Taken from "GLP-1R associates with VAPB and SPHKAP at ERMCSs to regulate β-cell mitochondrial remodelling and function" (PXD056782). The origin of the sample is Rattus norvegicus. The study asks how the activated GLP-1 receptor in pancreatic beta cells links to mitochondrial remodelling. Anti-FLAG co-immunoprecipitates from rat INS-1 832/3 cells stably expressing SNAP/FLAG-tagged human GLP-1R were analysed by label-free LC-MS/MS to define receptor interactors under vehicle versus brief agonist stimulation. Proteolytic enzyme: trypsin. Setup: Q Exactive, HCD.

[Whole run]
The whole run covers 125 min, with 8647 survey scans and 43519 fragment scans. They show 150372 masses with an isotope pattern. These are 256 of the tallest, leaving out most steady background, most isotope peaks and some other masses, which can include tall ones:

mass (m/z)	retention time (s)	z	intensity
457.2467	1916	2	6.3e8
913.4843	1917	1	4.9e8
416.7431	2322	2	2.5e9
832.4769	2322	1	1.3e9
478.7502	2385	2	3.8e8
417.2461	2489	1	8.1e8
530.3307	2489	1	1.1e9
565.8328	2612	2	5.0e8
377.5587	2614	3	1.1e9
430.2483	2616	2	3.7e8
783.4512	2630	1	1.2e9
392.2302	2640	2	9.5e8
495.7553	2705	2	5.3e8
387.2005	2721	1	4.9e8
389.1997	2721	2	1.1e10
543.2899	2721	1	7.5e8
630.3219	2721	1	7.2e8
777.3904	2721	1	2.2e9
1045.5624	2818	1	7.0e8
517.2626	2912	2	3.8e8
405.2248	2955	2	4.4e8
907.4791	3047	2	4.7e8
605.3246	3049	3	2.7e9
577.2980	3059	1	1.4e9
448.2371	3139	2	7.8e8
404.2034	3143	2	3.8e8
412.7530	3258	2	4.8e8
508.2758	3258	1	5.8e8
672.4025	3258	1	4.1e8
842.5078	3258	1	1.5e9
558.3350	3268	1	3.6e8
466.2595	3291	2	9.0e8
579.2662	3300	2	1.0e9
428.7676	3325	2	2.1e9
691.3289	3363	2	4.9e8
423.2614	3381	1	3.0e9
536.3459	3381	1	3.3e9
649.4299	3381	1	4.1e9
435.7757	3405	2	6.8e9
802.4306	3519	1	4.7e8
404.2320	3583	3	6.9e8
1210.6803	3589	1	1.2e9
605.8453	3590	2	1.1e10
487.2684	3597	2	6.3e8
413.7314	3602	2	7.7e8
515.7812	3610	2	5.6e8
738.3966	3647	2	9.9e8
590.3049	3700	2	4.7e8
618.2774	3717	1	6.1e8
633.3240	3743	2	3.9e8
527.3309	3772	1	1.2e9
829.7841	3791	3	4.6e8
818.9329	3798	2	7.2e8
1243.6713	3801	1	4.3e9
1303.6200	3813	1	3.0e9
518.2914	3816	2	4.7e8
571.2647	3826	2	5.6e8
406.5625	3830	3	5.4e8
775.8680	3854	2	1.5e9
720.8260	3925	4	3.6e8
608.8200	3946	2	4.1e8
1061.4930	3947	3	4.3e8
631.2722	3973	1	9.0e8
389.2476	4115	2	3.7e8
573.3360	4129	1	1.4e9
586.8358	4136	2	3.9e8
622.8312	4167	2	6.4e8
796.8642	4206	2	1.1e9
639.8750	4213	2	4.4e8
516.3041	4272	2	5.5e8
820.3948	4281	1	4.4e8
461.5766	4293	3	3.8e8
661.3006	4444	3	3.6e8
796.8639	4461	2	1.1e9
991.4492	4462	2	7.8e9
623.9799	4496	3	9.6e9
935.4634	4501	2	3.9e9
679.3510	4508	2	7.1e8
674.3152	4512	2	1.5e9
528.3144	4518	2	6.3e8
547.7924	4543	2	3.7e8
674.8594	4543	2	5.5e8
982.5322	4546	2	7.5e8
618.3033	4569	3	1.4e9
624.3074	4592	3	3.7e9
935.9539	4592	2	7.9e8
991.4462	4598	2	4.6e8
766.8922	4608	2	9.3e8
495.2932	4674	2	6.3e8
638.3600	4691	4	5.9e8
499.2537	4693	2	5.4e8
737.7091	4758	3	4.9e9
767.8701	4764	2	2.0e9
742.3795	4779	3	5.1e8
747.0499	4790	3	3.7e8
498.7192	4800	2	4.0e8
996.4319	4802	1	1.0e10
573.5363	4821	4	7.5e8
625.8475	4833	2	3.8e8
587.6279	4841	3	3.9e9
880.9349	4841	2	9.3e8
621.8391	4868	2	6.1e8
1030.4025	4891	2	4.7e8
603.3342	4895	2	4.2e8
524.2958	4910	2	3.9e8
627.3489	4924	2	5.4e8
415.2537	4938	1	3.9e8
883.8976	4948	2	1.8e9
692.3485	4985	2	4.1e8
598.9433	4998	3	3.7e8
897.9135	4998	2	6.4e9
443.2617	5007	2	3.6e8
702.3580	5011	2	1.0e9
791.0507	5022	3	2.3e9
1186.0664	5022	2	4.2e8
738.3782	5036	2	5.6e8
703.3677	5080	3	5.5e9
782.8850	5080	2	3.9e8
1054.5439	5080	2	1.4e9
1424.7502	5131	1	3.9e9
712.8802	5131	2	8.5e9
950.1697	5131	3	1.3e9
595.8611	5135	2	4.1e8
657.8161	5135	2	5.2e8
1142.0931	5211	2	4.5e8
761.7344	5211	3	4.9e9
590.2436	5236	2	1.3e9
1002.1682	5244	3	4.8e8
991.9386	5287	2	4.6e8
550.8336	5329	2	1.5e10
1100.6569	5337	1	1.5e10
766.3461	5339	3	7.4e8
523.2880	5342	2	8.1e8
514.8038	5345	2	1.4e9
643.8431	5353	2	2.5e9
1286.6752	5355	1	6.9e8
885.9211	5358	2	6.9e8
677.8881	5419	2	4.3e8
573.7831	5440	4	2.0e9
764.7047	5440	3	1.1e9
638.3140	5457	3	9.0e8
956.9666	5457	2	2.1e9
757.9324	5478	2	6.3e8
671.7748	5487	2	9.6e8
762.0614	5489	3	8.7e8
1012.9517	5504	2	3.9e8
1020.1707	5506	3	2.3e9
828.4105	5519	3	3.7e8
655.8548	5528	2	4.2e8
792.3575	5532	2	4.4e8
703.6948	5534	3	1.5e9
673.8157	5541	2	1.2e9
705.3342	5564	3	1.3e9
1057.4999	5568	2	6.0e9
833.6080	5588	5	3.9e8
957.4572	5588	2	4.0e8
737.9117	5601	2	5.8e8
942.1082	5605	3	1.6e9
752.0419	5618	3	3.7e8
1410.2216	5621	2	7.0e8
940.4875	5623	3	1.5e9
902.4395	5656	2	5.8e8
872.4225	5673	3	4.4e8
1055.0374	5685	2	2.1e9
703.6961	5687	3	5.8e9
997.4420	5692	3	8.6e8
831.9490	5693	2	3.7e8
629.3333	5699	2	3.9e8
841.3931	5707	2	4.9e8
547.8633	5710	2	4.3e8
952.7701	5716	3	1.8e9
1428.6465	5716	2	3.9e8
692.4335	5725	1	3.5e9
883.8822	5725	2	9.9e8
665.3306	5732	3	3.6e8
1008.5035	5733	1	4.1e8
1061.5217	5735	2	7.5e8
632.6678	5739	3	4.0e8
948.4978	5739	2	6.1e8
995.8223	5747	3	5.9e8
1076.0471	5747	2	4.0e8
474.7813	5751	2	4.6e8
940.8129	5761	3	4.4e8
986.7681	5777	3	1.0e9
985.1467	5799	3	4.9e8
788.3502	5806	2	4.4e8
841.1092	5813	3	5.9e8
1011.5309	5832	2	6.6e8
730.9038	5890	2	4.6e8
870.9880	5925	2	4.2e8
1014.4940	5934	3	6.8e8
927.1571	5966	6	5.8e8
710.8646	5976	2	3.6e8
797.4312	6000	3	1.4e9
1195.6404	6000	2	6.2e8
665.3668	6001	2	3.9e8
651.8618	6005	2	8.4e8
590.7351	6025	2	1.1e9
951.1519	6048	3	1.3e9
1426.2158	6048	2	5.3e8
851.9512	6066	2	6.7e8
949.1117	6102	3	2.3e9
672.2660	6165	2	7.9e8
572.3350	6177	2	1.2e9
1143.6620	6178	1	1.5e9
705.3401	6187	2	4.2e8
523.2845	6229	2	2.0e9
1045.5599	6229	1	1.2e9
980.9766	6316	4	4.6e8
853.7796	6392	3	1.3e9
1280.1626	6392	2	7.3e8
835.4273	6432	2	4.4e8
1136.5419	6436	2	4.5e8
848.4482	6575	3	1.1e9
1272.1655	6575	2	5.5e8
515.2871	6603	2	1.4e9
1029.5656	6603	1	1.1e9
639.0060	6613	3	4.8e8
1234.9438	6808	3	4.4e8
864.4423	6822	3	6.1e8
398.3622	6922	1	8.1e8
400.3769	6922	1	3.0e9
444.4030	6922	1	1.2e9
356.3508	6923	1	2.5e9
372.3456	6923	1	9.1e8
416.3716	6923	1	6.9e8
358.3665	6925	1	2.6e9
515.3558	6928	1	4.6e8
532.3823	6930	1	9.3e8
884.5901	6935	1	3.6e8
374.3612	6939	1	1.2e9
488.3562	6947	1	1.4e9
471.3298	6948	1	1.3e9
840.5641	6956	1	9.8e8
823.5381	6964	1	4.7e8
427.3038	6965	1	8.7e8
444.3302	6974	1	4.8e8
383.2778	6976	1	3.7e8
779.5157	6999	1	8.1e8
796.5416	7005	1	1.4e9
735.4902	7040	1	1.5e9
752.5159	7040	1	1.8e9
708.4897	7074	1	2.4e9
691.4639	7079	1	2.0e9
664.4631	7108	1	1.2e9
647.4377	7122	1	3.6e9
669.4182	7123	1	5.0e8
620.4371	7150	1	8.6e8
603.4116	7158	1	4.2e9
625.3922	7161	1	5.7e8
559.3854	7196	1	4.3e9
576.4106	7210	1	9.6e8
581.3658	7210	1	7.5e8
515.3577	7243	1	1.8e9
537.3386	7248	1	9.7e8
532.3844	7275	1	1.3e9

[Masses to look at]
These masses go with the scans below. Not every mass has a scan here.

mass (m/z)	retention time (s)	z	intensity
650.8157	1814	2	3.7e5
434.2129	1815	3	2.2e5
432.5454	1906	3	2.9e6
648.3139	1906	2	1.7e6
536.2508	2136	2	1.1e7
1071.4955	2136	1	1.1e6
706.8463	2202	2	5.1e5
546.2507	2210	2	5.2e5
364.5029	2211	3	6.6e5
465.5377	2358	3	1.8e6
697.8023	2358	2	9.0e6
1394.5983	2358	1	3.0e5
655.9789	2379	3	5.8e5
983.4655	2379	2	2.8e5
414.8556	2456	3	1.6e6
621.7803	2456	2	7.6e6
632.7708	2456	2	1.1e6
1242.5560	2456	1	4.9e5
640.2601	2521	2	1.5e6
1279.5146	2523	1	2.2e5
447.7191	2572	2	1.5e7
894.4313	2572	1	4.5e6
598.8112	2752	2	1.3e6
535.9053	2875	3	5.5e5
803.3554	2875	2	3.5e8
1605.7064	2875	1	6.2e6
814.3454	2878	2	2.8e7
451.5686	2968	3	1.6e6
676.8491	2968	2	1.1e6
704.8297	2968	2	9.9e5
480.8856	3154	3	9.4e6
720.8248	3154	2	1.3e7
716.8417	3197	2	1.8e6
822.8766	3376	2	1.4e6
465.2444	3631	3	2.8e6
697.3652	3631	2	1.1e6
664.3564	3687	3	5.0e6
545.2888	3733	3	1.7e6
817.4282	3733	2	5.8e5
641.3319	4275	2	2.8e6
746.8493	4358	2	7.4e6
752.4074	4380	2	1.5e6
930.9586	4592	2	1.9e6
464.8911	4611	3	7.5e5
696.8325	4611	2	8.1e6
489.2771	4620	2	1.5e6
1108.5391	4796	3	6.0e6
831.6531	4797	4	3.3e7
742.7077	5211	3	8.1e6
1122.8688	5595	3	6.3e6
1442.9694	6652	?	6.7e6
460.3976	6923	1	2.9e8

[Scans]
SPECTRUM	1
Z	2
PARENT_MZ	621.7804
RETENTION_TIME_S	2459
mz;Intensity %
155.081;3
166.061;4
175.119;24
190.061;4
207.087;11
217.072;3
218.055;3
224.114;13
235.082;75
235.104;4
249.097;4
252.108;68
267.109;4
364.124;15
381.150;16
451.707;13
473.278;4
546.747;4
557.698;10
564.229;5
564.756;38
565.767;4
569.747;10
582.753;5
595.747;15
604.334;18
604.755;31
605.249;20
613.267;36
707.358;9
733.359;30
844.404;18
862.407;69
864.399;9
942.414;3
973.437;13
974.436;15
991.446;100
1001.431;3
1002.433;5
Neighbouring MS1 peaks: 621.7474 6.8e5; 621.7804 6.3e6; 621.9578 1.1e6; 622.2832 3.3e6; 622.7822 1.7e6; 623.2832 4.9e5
Peak identities: 175.119 y1 +R; 473.278 y4 +NAL; 733.359 y6 +EM; 862.407 y7 +E; 991.446 y8 +E; 564.756 y9^2 +H; 252.108 b2 +NH; 381.150 b3 +E; 844.404 y7-H2O; 973.437 y8-H2O; 235.082 b2-NH3; 364.124 b3-NH3; 224.114 a2; 613.267 p-NH3^2; 249.097 int HE-H2O; 267.109 int HE; 974.436 y8-H2O iso1
Sequence: NHEEEMNALR
Estimated confidence: very high

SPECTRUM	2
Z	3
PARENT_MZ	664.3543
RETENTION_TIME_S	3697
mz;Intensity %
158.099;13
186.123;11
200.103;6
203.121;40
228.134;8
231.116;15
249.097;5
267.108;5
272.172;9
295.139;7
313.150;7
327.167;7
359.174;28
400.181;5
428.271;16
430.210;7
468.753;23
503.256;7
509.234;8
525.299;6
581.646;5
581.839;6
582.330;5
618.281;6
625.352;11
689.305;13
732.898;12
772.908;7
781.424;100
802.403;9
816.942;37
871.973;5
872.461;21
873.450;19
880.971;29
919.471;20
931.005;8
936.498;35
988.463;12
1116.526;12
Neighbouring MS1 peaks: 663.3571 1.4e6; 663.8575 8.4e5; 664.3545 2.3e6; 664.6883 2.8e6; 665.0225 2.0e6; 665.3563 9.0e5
Peak identities: 272.172 y2 +PR; 428.271 y3 +R; 936.498 y8; 468.753 y8^2; 525.299 y9^2 +L; 581.839 y10^2 +L; 625.352 y11^2 +S; 732.898 y13^2 +SQ; 781.424 y14^2 +P; 816.942 y15^2 +A; 880.971 y16^2 +Q; 231.116 b2 +MV; 359.174 b3 +Q; 430.210 b4 +A; 919.471 y8-NH3; 772.908 y14-NH3^2; 871.973 y16-H2O^2; 872.461 y16-NH3^2; 203.121 a2; 200.103 int QA; 228.134 int VQ; 295.139 int PSQ-H2O; 313.150 int PSQ; 400.181 int PSQS; 509.234 int PPAQD
Sequence: MVQAPSQSLLPPAQDRPR
Estimated confidence: very high
Looks chimeric with: NVQDAIADAEQR/2 at m/z 665.32, with 503.256 y4; 618.281 y5; 802.403 y7; 988.463 y9; 1116.526 y10

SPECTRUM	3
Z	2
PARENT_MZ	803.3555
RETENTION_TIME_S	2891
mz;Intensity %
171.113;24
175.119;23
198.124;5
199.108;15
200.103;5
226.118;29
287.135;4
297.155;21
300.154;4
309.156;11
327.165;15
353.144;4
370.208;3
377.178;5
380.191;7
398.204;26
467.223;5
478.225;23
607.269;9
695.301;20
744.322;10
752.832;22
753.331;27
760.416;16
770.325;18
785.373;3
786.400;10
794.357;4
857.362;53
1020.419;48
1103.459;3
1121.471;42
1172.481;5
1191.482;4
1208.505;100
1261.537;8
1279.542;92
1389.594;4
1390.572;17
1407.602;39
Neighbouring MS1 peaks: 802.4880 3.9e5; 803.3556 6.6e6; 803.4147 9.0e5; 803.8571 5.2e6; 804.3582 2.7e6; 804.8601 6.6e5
Peak identities: 175.119 y1 +R; 377.178 y3 +SD; 478.225 y4 +T; 607.269 y5 +E; 770.325 y6 +Y; 857.362 y7 +S; 1020.419 y8 +Y; 1121.471 y9 +T; 1208.505 y10 +S; 1279.542 y11 +A; 1407.602 y12 +Q; 752.832 y13^2 +P; 199.108 b2 +TP; 327.165 b3 +Q; 398.204 b4 +A; 1103.459 y9-H2O; 1191.482 y10-NH3; 1261.537 y11-H2O; 1389.594 y12-H2O; 1390.572 y12-NH3; 695.301 y12-H2O^2; 744.322 y13-NH3^2; 309.156 b3-H2O; 380.191 b4-H2O; 467.223 b5-H2O; 171.113 a2; 370.208 a4; 198.124 int PQ-CO; 200.103 int QA; 226.118 int PQ; 287.135 int QAS; 297.155 int PQA; 753.331 y13^2 iso1
Sequence: TPQASTYSYETSDR
Estimated confidence: very high

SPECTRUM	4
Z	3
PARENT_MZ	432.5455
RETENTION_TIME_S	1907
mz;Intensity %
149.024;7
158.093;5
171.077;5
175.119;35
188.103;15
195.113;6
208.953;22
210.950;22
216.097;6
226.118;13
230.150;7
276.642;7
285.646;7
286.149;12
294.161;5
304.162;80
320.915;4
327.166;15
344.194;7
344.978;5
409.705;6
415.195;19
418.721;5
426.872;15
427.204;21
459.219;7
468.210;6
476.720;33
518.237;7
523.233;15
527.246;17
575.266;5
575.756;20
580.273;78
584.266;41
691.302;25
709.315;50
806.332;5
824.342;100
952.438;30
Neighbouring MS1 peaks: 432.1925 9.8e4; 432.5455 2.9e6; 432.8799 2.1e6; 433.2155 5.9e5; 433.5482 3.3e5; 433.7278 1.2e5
Peak identities: 175.119 y1 +R; 304.162 y2 +E; 580.273 y4 +FE; 709.315 y5 +E; 824.342 y6 +D; 952.438 y7 +K; 476.720 y7^2; 527.246 y8^2 +T; 584.266 y9^2 +N; 344.194 b3 +KNT; 294.161 b5^2 +KD; 158.093 y1-NH3; 286.149 y2-H2O; 415.195 y3-H2O; 691.302 y5-H2O; 806.332 y6-H2O; 468.210 y7-NH3^2; 518.237 y8-H2O^2; 575.266 y9-H2O^2; 575.756 y9-NH3^2; 226.118 b2-NH3; 327.166 b3-NH3; 285.646 b5-NH3^2; 426.872 p-NH3^3; 188.103 int NT-CO; 216.097 int NT; 230.150 int TK; 459.219 int NTKD; 427.204 p-NH3^3 iso1
Sequence: KNTKDEFEER
Estimated confidence: very high

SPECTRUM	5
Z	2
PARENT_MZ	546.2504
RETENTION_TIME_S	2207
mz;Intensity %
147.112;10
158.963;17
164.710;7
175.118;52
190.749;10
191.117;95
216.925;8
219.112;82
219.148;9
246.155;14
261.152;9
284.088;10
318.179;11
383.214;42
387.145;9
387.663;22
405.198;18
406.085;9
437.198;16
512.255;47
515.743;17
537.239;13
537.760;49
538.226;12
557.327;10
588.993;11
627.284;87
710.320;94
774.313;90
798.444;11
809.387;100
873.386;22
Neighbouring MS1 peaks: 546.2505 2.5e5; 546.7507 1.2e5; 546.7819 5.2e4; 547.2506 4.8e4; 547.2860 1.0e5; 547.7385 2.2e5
Peak identities: 175.118 y1 +R; 246.155 y2 +A; 383.214 y3 +H; 512.255 y4 +E; 627.284 y5 +D; 774.313 y6 +M(ox); 387.663 y6^2; 873.386 y7 +V; 437.198 y7^2; 219.112 b2 +AF; 318.179 b3 +V; 710.320 y6-CH4SO; 809.387 y7-CH4SO; 405.198 y7-CH4SO^2; 191.117 a2; 537.239 p-H2O^2
Sequence: AFVM(ox)DEHAR
Estimated confidence: very high

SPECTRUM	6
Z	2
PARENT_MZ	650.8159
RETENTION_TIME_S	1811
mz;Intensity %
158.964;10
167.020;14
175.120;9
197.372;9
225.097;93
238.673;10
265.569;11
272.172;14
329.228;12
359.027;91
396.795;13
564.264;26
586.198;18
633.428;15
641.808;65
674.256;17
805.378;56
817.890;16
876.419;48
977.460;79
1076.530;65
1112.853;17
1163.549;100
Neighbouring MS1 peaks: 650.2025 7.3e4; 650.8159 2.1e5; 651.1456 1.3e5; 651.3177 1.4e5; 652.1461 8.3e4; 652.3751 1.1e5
Peak identities: 175.120 y1 +R; 805.378 y8; 876.419 y9 +A; 977.460 y10 +T; 1076.530 y11 +V; 1163.549 y12 +S; 225.097 b2 +HS; 641.808 p-H2O^2
Sequence: HSVTAGSAEAQSR
Estimated confidence: very high

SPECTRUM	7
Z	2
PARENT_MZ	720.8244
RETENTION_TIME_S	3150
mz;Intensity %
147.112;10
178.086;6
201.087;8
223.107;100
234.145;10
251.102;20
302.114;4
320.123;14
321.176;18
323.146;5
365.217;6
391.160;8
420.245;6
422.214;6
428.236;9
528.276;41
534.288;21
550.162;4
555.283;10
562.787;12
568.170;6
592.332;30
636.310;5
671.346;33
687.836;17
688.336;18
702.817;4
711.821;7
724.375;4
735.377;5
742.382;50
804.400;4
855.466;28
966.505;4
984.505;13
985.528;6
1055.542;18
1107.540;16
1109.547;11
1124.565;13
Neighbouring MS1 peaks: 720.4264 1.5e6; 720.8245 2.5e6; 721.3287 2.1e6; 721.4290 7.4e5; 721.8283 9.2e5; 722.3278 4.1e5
Peak identities: 147.112 y1 +K; 234.145 y2 +S; 321.176 y3 +S; 420.245 y4 +V; 534.288 y5 +N; 671.346 y6 +H; 742.382 y7 +A; 855.466 y8 +I; 428.236 y8^2; 984.505 y9 +E; 1055.542 y10 +A; 528.276 y10^2; 251.102 b2 +SY; 724.375 y7-H2O; 966.505 y9-H2O; 568.170 b5-H2O; 223.107 a2; 711.821 p-H2O^2; 201.087 int AE; 323.146 int AHN; 422.214 int AHNV
Sequence: SYC(diox)AEIAHNVSSK
Estimated confidence: high

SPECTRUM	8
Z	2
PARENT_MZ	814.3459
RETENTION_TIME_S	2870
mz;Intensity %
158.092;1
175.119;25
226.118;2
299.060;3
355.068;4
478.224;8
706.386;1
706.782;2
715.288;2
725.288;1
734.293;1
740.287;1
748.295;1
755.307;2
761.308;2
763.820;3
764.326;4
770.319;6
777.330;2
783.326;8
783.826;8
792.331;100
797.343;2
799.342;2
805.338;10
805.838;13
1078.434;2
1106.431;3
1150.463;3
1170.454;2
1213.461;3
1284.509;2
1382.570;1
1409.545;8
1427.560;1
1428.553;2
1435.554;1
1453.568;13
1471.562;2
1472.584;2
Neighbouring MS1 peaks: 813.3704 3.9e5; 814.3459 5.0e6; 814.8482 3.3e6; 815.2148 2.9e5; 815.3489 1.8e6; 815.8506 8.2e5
Peak identities: 175.119 y1 +R; 478.224 y4 +TSD; 715.288 y12^2; 763.820 y13^2 +P; 1150.463 b10; 1453.568 b13 +TSD; 158.092 y1-NH3; 1213.461 y10-NH3; 706.782 y12-NH3^2; 755.307 y13-NH3^2; 1435.554 b13-H2O; 805.338 p-H2O^2; 764.326 y13^2 iso1; 805.838 p-H2O^2 iso1
Sequence: TPQASTYSYETSDR plus a sodium ion in place of a proton (+21.982 Da), site not determined
Estimated confidence: low

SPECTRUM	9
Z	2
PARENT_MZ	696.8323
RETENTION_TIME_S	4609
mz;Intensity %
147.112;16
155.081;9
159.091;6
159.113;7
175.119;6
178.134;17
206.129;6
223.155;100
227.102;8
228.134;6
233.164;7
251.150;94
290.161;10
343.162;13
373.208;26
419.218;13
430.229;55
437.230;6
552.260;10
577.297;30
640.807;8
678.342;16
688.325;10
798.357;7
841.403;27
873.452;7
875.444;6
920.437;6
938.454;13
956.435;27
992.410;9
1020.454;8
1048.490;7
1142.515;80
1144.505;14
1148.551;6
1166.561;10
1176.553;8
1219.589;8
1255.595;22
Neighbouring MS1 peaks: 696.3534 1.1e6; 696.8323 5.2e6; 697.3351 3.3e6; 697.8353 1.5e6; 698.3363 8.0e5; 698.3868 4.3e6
Peak identities: 147.112 y1 +K; 373.208 y3 +PE; 430.229 y4 +G; 577.297 y5 +F; 678.342 y6 +T; 841.403 y7 +Y; 956.435 y8 +D; 1142.515 y9 +W; 1255.595 y10 +L; 251.150 b2 +HL; 437.230 b3 +W; 552.260 b4 +D; 1020.454 b8; 419.218 b3-H2O; 798.357 b6-H2O; 223.155 a2; 688.325 p-NH3^2; 155.081 int GP; 227.102 int PE; 159.091 imm. W
Sequence: HLWDYTFGPEK
Estimated confidence: very high

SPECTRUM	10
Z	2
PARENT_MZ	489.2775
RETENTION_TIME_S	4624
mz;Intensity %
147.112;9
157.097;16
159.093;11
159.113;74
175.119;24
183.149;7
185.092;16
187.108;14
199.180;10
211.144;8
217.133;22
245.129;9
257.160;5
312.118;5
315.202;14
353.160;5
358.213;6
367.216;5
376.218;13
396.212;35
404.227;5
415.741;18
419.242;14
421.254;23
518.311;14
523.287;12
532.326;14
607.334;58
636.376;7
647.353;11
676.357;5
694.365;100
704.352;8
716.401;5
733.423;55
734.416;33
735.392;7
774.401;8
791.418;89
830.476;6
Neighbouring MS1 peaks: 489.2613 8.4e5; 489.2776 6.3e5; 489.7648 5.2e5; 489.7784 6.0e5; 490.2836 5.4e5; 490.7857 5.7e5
Peak identities: 147.112 y1 +K; 376.218 y3 +TQ; 523.287 y4 +F; 636.376 y5 +L; 733.423 y6 +P; 367.216 y6^2; 830.476 y7 +P; 415.741 y7^2; 245.129 b2 +FP; 257.160 y2-H2O; 716.401 y6-NH3; 217.133 a2; 358.213 int PLF
Sequence: FPPLFTQK
Estimated confidence: very high

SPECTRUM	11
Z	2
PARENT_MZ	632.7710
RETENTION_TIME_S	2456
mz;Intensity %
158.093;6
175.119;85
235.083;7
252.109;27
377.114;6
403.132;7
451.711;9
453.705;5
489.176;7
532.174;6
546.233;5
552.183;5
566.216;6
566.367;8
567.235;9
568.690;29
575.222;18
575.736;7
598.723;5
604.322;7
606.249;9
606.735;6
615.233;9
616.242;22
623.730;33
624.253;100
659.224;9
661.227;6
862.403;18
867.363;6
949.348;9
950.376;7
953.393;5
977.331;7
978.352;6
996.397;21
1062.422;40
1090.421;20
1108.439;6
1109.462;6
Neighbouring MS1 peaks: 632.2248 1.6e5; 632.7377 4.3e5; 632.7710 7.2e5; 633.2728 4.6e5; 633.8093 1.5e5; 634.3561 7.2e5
Against scan 1, this peptide measures about 21.98 Da heavier. Shared peaks include that scan's b2, y1 and y7. Shifted by that mass: scan 1's b3 to 403.132.
Peak identities: 175.119 y1 +R; 604.322 y5; 862.403 y7 +EE; 252.109 b2 +NH; 403.132 b3 +E(na); 532.174 b4 +E; 661.227 b5 +E; 977.331 b8 +MNA; 489.176 b8^2; 1090.421 b9 +L; 158.093 y1-NH3; 996.397 y8-NH3; 567.235 y9-NH3^2; 235.083 b2-NH3; 949.348 a8; 1062.422 a9; 624.253 p-NH3^2
Sequence: NHEEEMNALR and a sodium ion in place of a proton (+21.982 Da), position not fixed by the fragments
Estimated confidence: high

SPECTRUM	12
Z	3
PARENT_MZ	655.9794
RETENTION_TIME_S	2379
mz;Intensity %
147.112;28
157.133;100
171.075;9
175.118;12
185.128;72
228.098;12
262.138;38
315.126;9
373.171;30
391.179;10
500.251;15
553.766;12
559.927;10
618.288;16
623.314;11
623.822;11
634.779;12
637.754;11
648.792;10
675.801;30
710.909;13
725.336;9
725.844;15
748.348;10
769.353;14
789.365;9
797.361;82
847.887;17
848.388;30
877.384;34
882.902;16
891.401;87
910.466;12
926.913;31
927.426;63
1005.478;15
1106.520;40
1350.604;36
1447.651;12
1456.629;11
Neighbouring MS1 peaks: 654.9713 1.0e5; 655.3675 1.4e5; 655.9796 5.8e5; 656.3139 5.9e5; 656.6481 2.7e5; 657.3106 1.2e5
Peak identities: 147.112 y1 +K; 262.138 y2 +D; 391.179 y3 +E; 748.348 y7; 877.384 y8 +E; 1005.478 y9 +K; 1106.520 y10 +T; 553.766 y10^2; 618.288 y11^2 +E; 1350.604 y12 +D; 675.801 y12^2; 725.336 y13^2 +V; 797.361 y15^2 +GS; 847.887 y16^2 +T; 891.401 y17^2 +S; 926.913 y18^2 +A; 185.128 b2 +LA; 373.171 y3-H2O; 157.133 a2; 725.844 y13^2 iso1; 848.388 y16^2 iso1
Sequence: LASTGSVDETKENGSVEDK
Estimated confidence: very high

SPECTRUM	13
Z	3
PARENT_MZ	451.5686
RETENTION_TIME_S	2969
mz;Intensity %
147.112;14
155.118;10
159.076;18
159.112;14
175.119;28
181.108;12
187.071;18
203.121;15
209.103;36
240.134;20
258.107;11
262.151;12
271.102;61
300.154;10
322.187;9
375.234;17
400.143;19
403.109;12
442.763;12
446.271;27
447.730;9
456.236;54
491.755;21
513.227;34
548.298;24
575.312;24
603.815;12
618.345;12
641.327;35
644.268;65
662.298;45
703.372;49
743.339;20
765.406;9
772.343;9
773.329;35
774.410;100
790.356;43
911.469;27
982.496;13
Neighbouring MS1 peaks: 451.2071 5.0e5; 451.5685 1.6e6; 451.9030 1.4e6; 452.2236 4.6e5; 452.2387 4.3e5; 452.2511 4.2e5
Peak identities: 175.119 y1 +R; 262.151 y2 +S; 375.234 y3 +L; 446.271 y4 +A; 575.312 y5 +E; 703.372 y6 +Q; 774.410 y7 +A; 911.469 y8 +H; 456.236 y8^2; 982.496 y9 +A; 491.755 y9^2; 548.298 y10^2 +L; 641.327 y12^2 +GE; 258.107 b3 +AGE; 603.815 y11-H2O^2; 159.076 int GE-CO; 181.108 int AH-CO; 187.071 int GE; 209.103 int AH; 300.154 int GEL; 322.187 int LAH
Sequence: AGELAHAQEALSR
Estimated confidence: very high

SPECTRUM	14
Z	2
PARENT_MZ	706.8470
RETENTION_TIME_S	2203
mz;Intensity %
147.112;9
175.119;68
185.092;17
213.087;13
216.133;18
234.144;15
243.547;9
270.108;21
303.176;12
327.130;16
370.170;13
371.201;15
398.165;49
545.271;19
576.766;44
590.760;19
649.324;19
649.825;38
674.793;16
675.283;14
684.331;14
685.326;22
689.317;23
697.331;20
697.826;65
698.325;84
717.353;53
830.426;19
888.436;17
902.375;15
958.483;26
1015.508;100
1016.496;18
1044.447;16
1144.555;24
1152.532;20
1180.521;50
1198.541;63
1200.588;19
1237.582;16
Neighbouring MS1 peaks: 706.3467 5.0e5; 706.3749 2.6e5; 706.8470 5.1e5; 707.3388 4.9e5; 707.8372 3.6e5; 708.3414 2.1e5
Peak identities: 147.112 y1 +K; 234.144 y2 +S; 371.201 y3 +H; 545.271 y5 +SS; 717.353 y7 +TA; 830.426 y8 +I; 958.483 y10 +GA; 1015.508 y11 +G; 1200.588 y14 +GGA; 649.324 y15^2 +P; 213.087 b2 +DP; 270.108 b3 +G; 327.130 b4 +G; 398.165 b5 +A; 216.133 y2-H2O; 185.092 a2; 370.170 a5; 697.826 p-H2O^2; 698.325 p-NH3^2
Sequence: DPGGAGGAITASSHSK
Estimated confidence: high

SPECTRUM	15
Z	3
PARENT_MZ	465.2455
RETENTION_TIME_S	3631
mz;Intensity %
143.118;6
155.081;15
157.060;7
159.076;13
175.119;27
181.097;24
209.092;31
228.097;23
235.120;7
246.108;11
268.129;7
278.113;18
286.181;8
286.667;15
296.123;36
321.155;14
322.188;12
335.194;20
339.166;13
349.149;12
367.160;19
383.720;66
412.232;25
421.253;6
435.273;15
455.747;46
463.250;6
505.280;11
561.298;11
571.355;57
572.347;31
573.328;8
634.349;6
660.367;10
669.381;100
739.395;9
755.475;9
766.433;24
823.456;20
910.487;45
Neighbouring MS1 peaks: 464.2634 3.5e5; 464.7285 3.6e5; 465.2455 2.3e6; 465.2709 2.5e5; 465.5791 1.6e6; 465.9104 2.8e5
Peak identities: 175.119 y1 +R; 322.188 y2 +F; 435.273 y3 +L; 286.667 y4^2 +H; 669.381 y5 +P; 335.194 y5^2; 766.433 y6 +P; 383.720 y6^2; 823.456 y7 +G; 412.232 y7^2; 910.487 y8 +S; 455.747 y8^2; 505.280 y9^2 +V; 209.092 b2-H2O; 296.123 b3-H2O; 367.160 b4-H2O; 155.081 int GP; 159.076 int SA; 235.120 int PH; 339.166 int SGPP
Sequence: EPSAVSGPPHLFR
Estimated confidence: very high

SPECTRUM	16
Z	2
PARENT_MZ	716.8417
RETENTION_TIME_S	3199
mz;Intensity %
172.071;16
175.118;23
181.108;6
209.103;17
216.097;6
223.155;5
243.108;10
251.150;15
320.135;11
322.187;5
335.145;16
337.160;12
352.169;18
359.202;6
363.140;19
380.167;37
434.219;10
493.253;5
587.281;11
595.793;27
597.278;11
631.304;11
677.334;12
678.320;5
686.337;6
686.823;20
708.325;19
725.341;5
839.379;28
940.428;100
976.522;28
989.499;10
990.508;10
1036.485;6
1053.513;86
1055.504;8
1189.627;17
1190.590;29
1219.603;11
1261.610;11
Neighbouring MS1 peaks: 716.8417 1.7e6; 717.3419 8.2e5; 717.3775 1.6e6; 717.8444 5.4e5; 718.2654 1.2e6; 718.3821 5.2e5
Peak identities: 175.118 y1 +R; 434.219 y3 +MQ; 597.278 y4 +Y; 725.341 y5 +Q; 839.379 y6 +N; 940.428 y7 +T; 1053.513 y8 +L; 1190.590 y9 +H; 595.793 y9^2; 1261.610 y10 +A; 631.304 y10^2; 172.071 b1 +(carb)-Q; 243.108 b2 +A; 380.167 b3 +H; 493.253 b4 +L; 1036.485 y8-NH3; 587.281 y9-NH3^2; 363.140 b3-NH3; 352.169 a3; 708.325 p-NH3^2; 181.108 int AH-CO; 209.103 int AH; 216.097 int TN; 223.155 int HL-CO; 251.150 int HL; 322.187 int AHL
Sequence: (carb)-QAHLTNQYMQR
Estimated confidence: high

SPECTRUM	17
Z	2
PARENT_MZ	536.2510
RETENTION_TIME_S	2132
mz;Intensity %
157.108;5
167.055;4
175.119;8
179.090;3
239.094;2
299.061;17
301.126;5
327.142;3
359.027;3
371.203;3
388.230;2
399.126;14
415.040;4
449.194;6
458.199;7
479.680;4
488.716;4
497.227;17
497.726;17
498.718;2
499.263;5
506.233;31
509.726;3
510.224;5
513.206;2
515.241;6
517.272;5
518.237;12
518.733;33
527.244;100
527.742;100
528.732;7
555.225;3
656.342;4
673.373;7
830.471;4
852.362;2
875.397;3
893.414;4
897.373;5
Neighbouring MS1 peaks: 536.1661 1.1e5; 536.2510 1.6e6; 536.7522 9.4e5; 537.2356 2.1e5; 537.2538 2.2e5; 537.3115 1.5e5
Peak identities: 175.119 y1 +R; 388.230 y3 +NV; 517.272 y4 +E; 673.373 y5 +R; 399.126 b3 +NFD(na); 555.225 b4 +R; 897.373 b7 +ENV; 449.194 b7^2; 157.108 y1-H2O; 371.203 y3-NH3; 499.263 y4-H2O; 656.342 y5-NH3; 527.244 p-H2O^2; 527.742 p-NH3^2
Sequence: NFDRENVR + a sodium ion in place of a proton (+21.982 Da) (site open)
Estimated confidence: high

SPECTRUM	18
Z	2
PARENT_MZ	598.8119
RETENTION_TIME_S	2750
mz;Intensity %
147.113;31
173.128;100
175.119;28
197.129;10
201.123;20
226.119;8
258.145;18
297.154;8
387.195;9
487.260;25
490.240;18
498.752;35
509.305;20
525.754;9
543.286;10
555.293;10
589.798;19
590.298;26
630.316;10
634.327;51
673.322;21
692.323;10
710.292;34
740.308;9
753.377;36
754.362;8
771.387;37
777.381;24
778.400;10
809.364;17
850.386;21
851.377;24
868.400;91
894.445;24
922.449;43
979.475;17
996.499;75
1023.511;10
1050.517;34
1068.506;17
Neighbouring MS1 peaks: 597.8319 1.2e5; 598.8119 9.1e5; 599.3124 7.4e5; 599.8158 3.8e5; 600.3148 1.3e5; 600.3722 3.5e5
Peak identities: 147.113 y1 +K; 753.377 y6; 868.400 y7 +D; 996.499 y8 +K; 498.752 y8^2; 555.293 y9^2 +L; 201.123 b2 +SL; 710.292 b6; 809.364 b7 +V; 922.449 b8 +L; 525.754 b9^2 +Q; 258.145 y2-NH3; 850.386 y7-H2O; 851.377 y7-NH3; 979.475 y8-NH3; 490.240 y8-NH3^2; 173.128 a2; 589.798 p-H2O^2; 590.298 p-NH3^2
Sequence: SLKDEDVLQK with a sodium ion in place of a proton (+21.982 Da) (unlocalised)
Estimated confidence: high

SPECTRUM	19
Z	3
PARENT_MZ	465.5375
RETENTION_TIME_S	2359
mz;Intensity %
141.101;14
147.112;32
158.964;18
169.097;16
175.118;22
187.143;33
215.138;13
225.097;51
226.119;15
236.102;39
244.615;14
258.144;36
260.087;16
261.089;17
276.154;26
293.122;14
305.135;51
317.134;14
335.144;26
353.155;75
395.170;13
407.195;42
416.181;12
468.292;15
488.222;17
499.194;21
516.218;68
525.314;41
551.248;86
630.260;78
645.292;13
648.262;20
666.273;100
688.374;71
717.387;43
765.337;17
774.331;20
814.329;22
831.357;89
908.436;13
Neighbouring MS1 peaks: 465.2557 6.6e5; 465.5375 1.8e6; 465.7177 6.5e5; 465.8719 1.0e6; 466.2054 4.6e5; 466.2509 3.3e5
Peak identities: 147.112 y1 +K; 276.154 y2 +E; 407.195 y3 +M; 551.248 y5 +GS; 666.273 y6 +D; 765.337 y7 +V; 225.097 b2 +HS; 353.155 b3 +Q; 516.218 b4 +Y; 630.260 b5 +N; 258.144 y2-H2O; 648.262 y6-H2O; 335.144 b3-H2O; 499.194 b4-NH3; 488.222 a4; 260.087 int DGS; 261.089 int ME
Sequence: HSQYNVDGSMEK
Estimated confidence: very high

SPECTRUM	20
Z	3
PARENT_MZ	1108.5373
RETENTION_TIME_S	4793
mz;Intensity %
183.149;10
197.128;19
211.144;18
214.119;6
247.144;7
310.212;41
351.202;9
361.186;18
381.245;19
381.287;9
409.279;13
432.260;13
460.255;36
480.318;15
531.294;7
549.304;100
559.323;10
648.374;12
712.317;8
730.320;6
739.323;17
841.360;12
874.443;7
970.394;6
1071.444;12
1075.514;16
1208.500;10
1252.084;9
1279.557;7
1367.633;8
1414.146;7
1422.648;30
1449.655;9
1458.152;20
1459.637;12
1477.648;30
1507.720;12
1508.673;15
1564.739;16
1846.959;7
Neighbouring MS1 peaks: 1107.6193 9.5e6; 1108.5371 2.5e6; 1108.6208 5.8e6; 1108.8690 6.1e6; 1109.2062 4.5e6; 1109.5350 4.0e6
Peak identities: 712.317 y6; 841.360 y7 +E; 970.394 y8 +E; 1071.444 y9 +T; 1208.500 y10 +H; 1279.557 y11 +A; 1477.648 y13 +PT; 739.323 y13^2; 1252.084 y22^2; 1422.648 y25^2 +PED; 1458.152 y26^2 +A; 1507.720 y27^2 +V; 1075.514 y29^3 +PL; 197.128 b2 +VP; 310.212 b3 +L; 409.279 b4 +V; 480.318 b5 +A; 1846.959 b17; 1459.637 y13-H2O; 730.320 y13-H2O^2; 1414.146 y25-NH3^2; 1449.655 y26-NH3^2; 381.287 a4; 183.149 int PL-CO; 211.144 int PL
Sequence: VPLVAPEDLRDDVIENAPTAHTEEYSGEEK
Estimated confidence: high

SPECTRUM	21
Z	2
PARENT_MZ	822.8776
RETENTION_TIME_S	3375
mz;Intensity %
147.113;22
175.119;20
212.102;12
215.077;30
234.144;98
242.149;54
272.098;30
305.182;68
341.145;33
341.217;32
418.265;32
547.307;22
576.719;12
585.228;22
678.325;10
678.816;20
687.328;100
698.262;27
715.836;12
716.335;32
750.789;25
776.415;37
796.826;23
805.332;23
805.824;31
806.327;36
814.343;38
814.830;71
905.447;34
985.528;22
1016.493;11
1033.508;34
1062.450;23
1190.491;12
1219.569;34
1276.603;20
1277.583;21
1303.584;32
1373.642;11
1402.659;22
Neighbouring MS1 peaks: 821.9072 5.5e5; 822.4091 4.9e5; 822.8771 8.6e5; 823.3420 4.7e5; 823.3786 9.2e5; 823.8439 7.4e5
Peak identities: 147.113 y1 +K; 234.144 y2 +S; 305.182 y3 +A; 418.265 y4 +L; 547.307 y5 +E; 776.415 y7 +TQ; 905.447 y8 +E; 1033.508 y9 +Q; 1219.569 y11 +GE; 1276.603 y12 +G; 1373.642 y13 +P; 687.328 y13^2; 715.836 y14^2 +G; 215.077 b3 +(carb)-GGG; 272.098 b4 +G; 1016.493 y9-NH3; 678.325 y13-H2O^2; 678.816 y13-NH3^2; 212.102 int GGP; 341.145 int PGGE
Sequence: (carb)-GGGGPGGEQETQELASK
Estimated confidence: moderate

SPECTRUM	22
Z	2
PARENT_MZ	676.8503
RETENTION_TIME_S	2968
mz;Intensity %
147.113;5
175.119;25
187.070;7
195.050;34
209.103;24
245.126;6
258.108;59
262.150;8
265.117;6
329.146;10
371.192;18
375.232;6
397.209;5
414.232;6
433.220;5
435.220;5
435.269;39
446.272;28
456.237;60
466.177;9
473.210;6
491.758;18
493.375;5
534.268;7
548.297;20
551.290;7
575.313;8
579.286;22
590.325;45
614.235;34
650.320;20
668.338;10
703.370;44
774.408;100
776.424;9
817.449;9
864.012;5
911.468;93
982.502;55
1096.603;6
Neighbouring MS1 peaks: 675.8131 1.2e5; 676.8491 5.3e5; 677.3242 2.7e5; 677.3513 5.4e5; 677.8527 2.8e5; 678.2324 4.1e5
Same neutral mass as scan 13, in a different charge state and at about the same time. The peaks in common include scan 13's y5, y6, y7, y8, y8^2, y9, y9^2 and y10^2.
Peak identities: 175.119 y1 +R; 262.150 y2 +S; 375.232 y3 +L; 446.272 y4 +A; 575.313 y5 +E; 703.370 y6 +Q; 774.408 y7 +A; 911.468 y8 +H; 456.237 y8^2; 982.502 y9 +A; 491.758 y9^2; 548.297 y10^2 +L; 258.108 b3 +AGE; 371.192 b4 +L; 579.286 b6 +AH; 650.320 b7 +A; 245.126 y2-NH3; 551.290 a6; 668.338 p-NH3^2; 187.070 int GE; 209.103 int AH; 329.146 int AQE
Sequence: AGELAHAQEALSR
Estimated confidence: very high

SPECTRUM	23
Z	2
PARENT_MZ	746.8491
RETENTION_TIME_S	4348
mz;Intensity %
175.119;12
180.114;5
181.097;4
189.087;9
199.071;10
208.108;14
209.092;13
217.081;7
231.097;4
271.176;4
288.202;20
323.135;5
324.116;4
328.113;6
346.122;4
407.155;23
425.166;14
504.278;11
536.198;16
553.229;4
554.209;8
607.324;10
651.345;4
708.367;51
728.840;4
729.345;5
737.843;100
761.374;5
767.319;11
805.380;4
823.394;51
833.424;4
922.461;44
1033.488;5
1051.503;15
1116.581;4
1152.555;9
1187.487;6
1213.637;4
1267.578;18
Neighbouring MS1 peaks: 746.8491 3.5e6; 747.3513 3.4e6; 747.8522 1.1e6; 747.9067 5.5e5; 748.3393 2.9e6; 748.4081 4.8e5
Peak identities: 175.119 y1 +R; 288.202 y2 +L; 504.278 y4 +SE; 651.345 y5 +F; 708.367 y6 +G; 823.394 y7 +D; 922.461 y8 +V; 1051.503 y9 +E; 1152.555 y10 +T; 1267.578 y11 +D; 271.176 y2-NH3; 805.380 y7-H2O; 1033.488 y9-H2O; 208.108 b2-H2O; 209.092 b2-NH3; 323.135 b3-H2O; 324.116 b3-NH3; 425.166 b4-NH3; 553.229 b5-H2O; 554.209 b5-NH3; 767.319 b7-H2O; 1187.487 b11-H2O; 737.843 p-H2O^2; 189.087 int DT-CO; 199.071 int DT-H2O; 217.081 int DT; 231.097 int TE; 328.113 int DTE-H2O; 346.122 int DTE; 407.155 int DGFS
Sequence: QPDTEVDGFSELR
Estimated confidence: very high

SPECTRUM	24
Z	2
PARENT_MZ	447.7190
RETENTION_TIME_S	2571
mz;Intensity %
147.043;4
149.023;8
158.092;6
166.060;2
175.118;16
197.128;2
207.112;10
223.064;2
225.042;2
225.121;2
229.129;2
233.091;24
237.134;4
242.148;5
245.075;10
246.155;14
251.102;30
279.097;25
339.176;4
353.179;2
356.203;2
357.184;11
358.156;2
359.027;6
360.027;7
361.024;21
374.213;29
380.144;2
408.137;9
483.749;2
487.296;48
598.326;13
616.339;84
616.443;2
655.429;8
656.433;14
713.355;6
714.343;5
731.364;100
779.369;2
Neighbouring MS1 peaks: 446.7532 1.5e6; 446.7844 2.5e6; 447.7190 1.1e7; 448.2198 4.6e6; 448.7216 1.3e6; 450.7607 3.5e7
Peak identities: 175.118 y1 +R; 246.155 y2 +A; 374.213 y3 +Q; 487.296 y4 +L; 616.339 y5 +E; 731.364 y6 +D; 279.097 b2 +YD; 408.137 b3 +E; 158.092 y1-NH3; 229.129 y2-NH3; 356.203 y3-H2O; 357.184 y3-NH3; 598.326 y5-H2O; 713.355 y6-H2O; 714.343 y6-NH3; 251.102 a2; 380.144 a3; 242.148 int LQ; 245.075 int DE; 358.156 int DEL
Sequence: YDELQAR
Estimated confidence: very high

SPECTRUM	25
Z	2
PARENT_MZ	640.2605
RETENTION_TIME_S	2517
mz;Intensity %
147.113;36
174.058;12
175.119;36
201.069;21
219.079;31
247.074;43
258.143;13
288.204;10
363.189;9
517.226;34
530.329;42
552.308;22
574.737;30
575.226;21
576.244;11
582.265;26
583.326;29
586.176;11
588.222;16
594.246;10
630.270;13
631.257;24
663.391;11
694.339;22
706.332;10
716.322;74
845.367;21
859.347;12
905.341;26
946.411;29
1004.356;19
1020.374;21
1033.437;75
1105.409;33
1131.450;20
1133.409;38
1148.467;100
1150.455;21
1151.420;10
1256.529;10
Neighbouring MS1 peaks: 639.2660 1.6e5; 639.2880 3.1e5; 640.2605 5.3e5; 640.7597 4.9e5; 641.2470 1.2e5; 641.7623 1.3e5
Peak identities: 147.113 y1 +K; 363.189 y3 +SE; 694.339 y6 +PAY; 845.367 y7 +E(na); 946.411 y8 +T; 1033.437 y9 +S; 517.226 y9^2; 1148.467 y10 +D; 574.737 y10^2; 247.074 b2 +MD; 586.176 b5 +STE(na); 1004.356 b9; 1133.409 b10 +E; 258.143 y2-H2O; 1131.450 y10-NH3; 219.079 a2; 1105.409 a10; 631.257 p-H2O^2
Sequence: MDSTEPAYSEK + a sodium ion in place of a proton (+21.982 Da) (site open)
Estimated confidence: high

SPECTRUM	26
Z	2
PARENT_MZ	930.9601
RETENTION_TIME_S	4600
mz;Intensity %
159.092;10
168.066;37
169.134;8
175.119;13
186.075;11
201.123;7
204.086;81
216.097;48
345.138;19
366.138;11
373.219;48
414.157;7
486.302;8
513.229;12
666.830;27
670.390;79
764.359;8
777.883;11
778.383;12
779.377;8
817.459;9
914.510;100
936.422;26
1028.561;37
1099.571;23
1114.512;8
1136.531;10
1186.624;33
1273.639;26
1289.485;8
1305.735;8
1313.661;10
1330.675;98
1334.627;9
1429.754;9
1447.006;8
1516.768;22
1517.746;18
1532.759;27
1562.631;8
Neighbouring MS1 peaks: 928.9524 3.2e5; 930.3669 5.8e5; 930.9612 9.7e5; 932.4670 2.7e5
Peak identities: 175.119 y1 +R; 373.219 y3 +PT; 486.302 y4 +L; 670.390 y6 +PS; 817.459 y7 +F; 914.510 y8 +P; 1028.561 y9 +N; 1186.624 y11 +SA; 1273.639 y12 +S; 1330.675 y13 +G; 1429.754 y14 +V; 1516.768 y15 +S; 216.097 b2 +SQ; 345.138 b3 +E; 1313.661 y13-NH3; 414.157 b4-H2O; 513.229 b5-H2O; 201.123 int SL
Sequence: SQESVGSSANPFPSLPTR
Estimated confidence: very high

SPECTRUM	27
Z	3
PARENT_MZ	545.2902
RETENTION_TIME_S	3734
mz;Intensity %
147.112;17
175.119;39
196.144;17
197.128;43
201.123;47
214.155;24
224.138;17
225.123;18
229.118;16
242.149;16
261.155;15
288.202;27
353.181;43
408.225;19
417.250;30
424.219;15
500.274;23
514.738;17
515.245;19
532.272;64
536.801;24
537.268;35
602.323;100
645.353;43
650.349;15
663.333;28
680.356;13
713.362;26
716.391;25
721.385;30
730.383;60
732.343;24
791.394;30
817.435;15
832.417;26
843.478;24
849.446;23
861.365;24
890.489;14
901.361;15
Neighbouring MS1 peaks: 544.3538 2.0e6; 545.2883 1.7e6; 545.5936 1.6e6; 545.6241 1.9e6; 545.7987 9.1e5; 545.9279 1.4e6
Peak identities: 175.119 y1 +R; 417.250 y3 +LE; 602.323 y5 +GQ; 730.383 y6 +Q; 843.478 y7 +L; 500.274 b4; 663.333 b5 +Y; 791.394 b6 +Q; 713.362 y6-NH3; 680.356 y11-NH3^2; 817.435 p^2
Sequence: KEELYQLQGQLER
Estimated confidence: very high

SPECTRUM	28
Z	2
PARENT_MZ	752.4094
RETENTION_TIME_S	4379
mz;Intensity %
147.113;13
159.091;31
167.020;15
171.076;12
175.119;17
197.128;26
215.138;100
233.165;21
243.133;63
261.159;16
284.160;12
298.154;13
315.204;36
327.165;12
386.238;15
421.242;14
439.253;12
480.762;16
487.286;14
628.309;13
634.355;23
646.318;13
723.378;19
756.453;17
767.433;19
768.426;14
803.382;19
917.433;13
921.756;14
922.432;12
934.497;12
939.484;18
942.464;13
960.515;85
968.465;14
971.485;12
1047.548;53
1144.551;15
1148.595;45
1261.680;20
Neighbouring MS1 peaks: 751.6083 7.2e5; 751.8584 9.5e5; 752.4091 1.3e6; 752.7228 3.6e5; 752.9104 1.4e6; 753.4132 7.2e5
Peak identities: 147.113 y1 +K; 315.204 y3 +PA; 386.238 y4 +A; 487.286 y5 +T; 634.355 y6 +F; 960.515 y9 +PTQ; 480.762 y9^2; 1047.548 y10 +S; 1148.595 y11 +T; 1261.680 y12 +L; 243.133 b2 +EI; 439.253 b4-H2O; 215.138 a2; 327.165 int PTQ; 646.318 int PTQFTA
Sequence: EILTSPTQFTAPAK
Estimated confidence: very high

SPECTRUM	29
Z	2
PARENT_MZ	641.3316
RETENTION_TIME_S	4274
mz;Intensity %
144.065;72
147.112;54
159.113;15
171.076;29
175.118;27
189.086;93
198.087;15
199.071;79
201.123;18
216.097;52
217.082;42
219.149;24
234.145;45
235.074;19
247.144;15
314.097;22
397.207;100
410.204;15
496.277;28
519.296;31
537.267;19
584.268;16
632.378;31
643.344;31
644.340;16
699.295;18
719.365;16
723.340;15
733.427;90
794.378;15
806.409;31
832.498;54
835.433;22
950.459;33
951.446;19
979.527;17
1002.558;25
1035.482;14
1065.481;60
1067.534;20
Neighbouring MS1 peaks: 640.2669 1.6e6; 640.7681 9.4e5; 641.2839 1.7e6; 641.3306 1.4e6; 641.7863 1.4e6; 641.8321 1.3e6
Peak identities: 147.112 y1 +K; 519.296 y5; 632.378 y6 +L; 733.427 y7 +T; 832.498 y8 +V; 979.527 y9 +M(ox); 216.097 b2 +TN; 1002.558 y10-CH4SO; 198.087 b2-H2O; 199.071 b2-NH3
Sequence: TNSM(ox)VTLGCLVK
Estimated confidence: very high

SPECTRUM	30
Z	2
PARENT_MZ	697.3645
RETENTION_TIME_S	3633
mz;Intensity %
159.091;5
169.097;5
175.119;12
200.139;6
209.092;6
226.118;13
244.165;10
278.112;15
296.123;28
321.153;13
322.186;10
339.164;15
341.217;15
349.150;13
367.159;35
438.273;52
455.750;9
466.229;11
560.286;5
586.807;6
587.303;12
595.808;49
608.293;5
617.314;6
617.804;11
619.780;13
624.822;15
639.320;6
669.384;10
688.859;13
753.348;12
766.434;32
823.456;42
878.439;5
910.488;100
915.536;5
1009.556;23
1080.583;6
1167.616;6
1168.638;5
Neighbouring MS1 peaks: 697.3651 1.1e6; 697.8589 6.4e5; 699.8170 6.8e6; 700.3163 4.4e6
The same neutral mass as scan 15, in a different charge state and at about the same time. Recurring here: scan 15's y1, y2, y5, y6, y7, y8 and y8^2.
Peak identities: 175.119 y1 +R; 322.186 y2 +F; 669.384 y5 +PHL; 766.434 y6 +P; 823.456 y7 +G; 910.488 y8 +S; 455.750 y8^2; 1009.556 y9 +V; 1080.583 y10 +A; 1167.616 y11 +S; 209.092 b2-H2O; 296.123 b3-H2O; 367.159 b4-H2O; 466.229 b5-H2O; 339.164 int SGPP
Sequence: EPSAVSGPPHLFR
Estimated confidence: very high

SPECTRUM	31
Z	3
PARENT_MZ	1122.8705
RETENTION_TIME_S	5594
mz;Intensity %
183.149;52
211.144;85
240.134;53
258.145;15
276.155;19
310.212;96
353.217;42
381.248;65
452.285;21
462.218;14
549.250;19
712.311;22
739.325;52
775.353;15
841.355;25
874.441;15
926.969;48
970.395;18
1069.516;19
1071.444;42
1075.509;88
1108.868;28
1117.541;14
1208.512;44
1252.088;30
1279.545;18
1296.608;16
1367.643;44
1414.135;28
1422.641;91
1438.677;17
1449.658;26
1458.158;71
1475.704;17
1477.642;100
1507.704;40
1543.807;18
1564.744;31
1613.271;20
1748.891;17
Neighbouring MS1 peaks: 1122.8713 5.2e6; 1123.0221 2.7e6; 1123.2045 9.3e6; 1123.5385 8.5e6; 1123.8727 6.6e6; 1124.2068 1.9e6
Relative to scan 20, the neutral mass is about 43.00 Da heavier. Recurring here: that scan's y11, y13, y13^2, y22^2, y25^2, y26^2, y27^2 and y29^3. Shifted by that mass: that scan's b2 to 240.134, b3 to 353.217, b4 to 452.285.
Peak identities: 276.155 y2 +EK; 462.218 y4 +GE; 549.250 y5 +S; 712.311 y6 +Y; 841.355 y7 +E; 970.395 y8 +E; 1071.444 y9 +T; 1208.512 y10 +H; 1279.545 y11 +A; 1477.642 y13 +PT; 739.325 y13^2; 1252.088 y22^2; 1422.641 y25^2 +PED; 1458.158 y26^2 +A; 1507.704 y27^2 +V; 1075.509 y29^3 +PL; 240.134 b2 +(carb)-VP; 353.217 b3 +L; 452.285 b4 +V; 258.145 y2-H2O; 1414.135 y25-NH3^2; 1449.658 y26-NH3^2; 183.149 int PL-CO; 211.144 int PL; 310.212 int PLV; 381.248 int PLVA
Sequence: (carb)-VPLVAPEDLRDDVIENAPTAHTEEYSGEEK
Estimated confidence: moderate

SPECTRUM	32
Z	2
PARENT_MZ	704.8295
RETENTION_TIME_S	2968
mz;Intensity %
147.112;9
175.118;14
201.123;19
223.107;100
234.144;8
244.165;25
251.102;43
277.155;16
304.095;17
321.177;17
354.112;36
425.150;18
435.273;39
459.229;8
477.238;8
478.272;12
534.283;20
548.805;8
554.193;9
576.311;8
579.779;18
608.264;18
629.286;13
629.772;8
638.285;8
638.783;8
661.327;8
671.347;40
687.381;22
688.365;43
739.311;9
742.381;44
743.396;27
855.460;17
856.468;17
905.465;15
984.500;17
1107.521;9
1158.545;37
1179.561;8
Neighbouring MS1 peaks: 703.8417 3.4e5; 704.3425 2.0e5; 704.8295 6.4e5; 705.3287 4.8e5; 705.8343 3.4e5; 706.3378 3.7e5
Relative to scan 7, this peptide measures about 31.99 Da lighter. Shared peaks include scan 7's y1, y2, y3, y5, y6, y7, y8 and y9.
Peak identities: 147.112 y1 +K; 234.144 y2 +S; 321.177 y3 +S; 534.283 y5 +NV; 671.347 y6 +H; 742.381 y7 +A; 855.460 y8 +I; 984.500 y9 +E; 1158.545 y11 +CA; 579.779 y11^2; 251.102 b2 +SY; 354.112 b3 +C; 425.150 b4 +A; 554.193 b5 +E; 223.107 a2; 304.095 int CAE; 856.468 y8 iso1
Sequence: SYCAEIAHNVSSK
Estimated confidence: very high

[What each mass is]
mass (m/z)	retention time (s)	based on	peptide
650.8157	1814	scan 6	HSVTAGSAEAQSR
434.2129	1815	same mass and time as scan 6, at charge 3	HSVTAGSAEAQSR
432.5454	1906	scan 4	KNTKDEFEER
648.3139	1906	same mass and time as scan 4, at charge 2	KNTKDEFEER
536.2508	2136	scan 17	NFDRENVR plus a sodium ion in place of a proton (+21.982 Da), site not determined
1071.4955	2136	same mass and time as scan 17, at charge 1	NFDRENVR, carrying a sodium ion in place of a proton (+21.982 Da) at an undetermined site
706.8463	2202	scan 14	DPGGAGGAITASSHSK
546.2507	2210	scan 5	AFVM(ox)DEHAR
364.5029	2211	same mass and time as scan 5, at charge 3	AFVM(ox)DEHAR
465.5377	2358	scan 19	HSQYNVDGSMEK
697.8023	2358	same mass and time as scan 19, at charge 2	HSQYNVDGSMEK
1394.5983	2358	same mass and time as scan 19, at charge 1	HSQYNVDGSMEK
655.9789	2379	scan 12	LASTGSVDETKENGSVEDK
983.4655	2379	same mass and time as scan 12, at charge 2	LASTGSVDETKENGSVEDK
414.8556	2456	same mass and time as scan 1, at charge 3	NHEEEMNALR
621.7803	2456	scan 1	NHEEEMNALR
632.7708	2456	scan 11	NHEEEMNALR plus a sodium ion in place of a proton (+21.982 Da), site not determined
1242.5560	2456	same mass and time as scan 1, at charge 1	NHEEEMNALR
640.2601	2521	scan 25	MDSTEPAYSEK, carrying a sodium ion in place of a proton (+21.982 Da) at an undetermined site
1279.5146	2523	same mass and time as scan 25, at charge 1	MDSTEPAYSEK, carrying a sodium ion in place of a proton (+21.982 Da) at an undetermined site
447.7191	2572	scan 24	YDELQAR
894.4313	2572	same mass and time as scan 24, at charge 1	YDELQAR
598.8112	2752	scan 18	SLKDEDVLQK and a sodium ion in place of a proton (+21.982 Da), position not fixed by the fragments
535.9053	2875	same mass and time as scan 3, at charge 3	TPQASTYSYETSDR
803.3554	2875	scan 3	TPQASTYSYETSDR
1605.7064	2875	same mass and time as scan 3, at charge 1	TPQASTYSYETSDR
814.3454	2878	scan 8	TPQASTYSYETSDR + a sodium ion in place of a proton (+21.982 Da) (site open) (only a guess)
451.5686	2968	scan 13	AGELAHAQEALSR
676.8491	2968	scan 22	AGELAHAQEALSR
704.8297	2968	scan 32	SYCAEIAHNVSSK
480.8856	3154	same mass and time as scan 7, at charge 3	SYC(diox)AEIAHNVSSK
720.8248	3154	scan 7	SYC(diox)AEIAHNVSSK
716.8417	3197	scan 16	(carb)-QAHLTNQYMQR
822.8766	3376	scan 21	(carb)-GGGGPGGEQETQELASK (uncertain)
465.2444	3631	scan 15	EPSAVSGPPHLFR
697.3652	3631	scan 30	EPSAVSGPPHLFR
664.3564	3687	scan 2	MVQAPSQSLLPPAQDRPR
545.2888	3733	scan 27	KEELYQLQGQLER
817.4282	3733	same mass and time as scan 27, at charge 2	KEELYQLQGQLER
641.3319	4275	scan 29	TNSM(ox)VTLGCLVK
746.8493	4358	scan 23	QPDTEVDGFSELR
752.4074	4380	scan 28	EILTSPTQFTAPAK
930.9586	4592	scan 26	SQESVGSSANPFPSLPTR
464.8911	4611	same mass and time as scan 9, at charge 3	HLWDYTFGPEK
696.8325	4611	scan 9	HLWDYTFGPEK
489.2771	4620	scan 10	FPPLFTQK
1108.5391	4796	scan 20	VPLVAPEDLRDDVIENAPTAHTEEYSGEEK
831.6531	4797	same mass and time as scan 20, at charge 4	VPLVAPEDLRDDVIENAPTAHTEEYSGEEK
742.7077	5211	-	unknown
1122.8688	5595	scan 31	(carb)-VPLVAPEDLRDDVIENAPTAHTEEYSGEEK (uncertain)
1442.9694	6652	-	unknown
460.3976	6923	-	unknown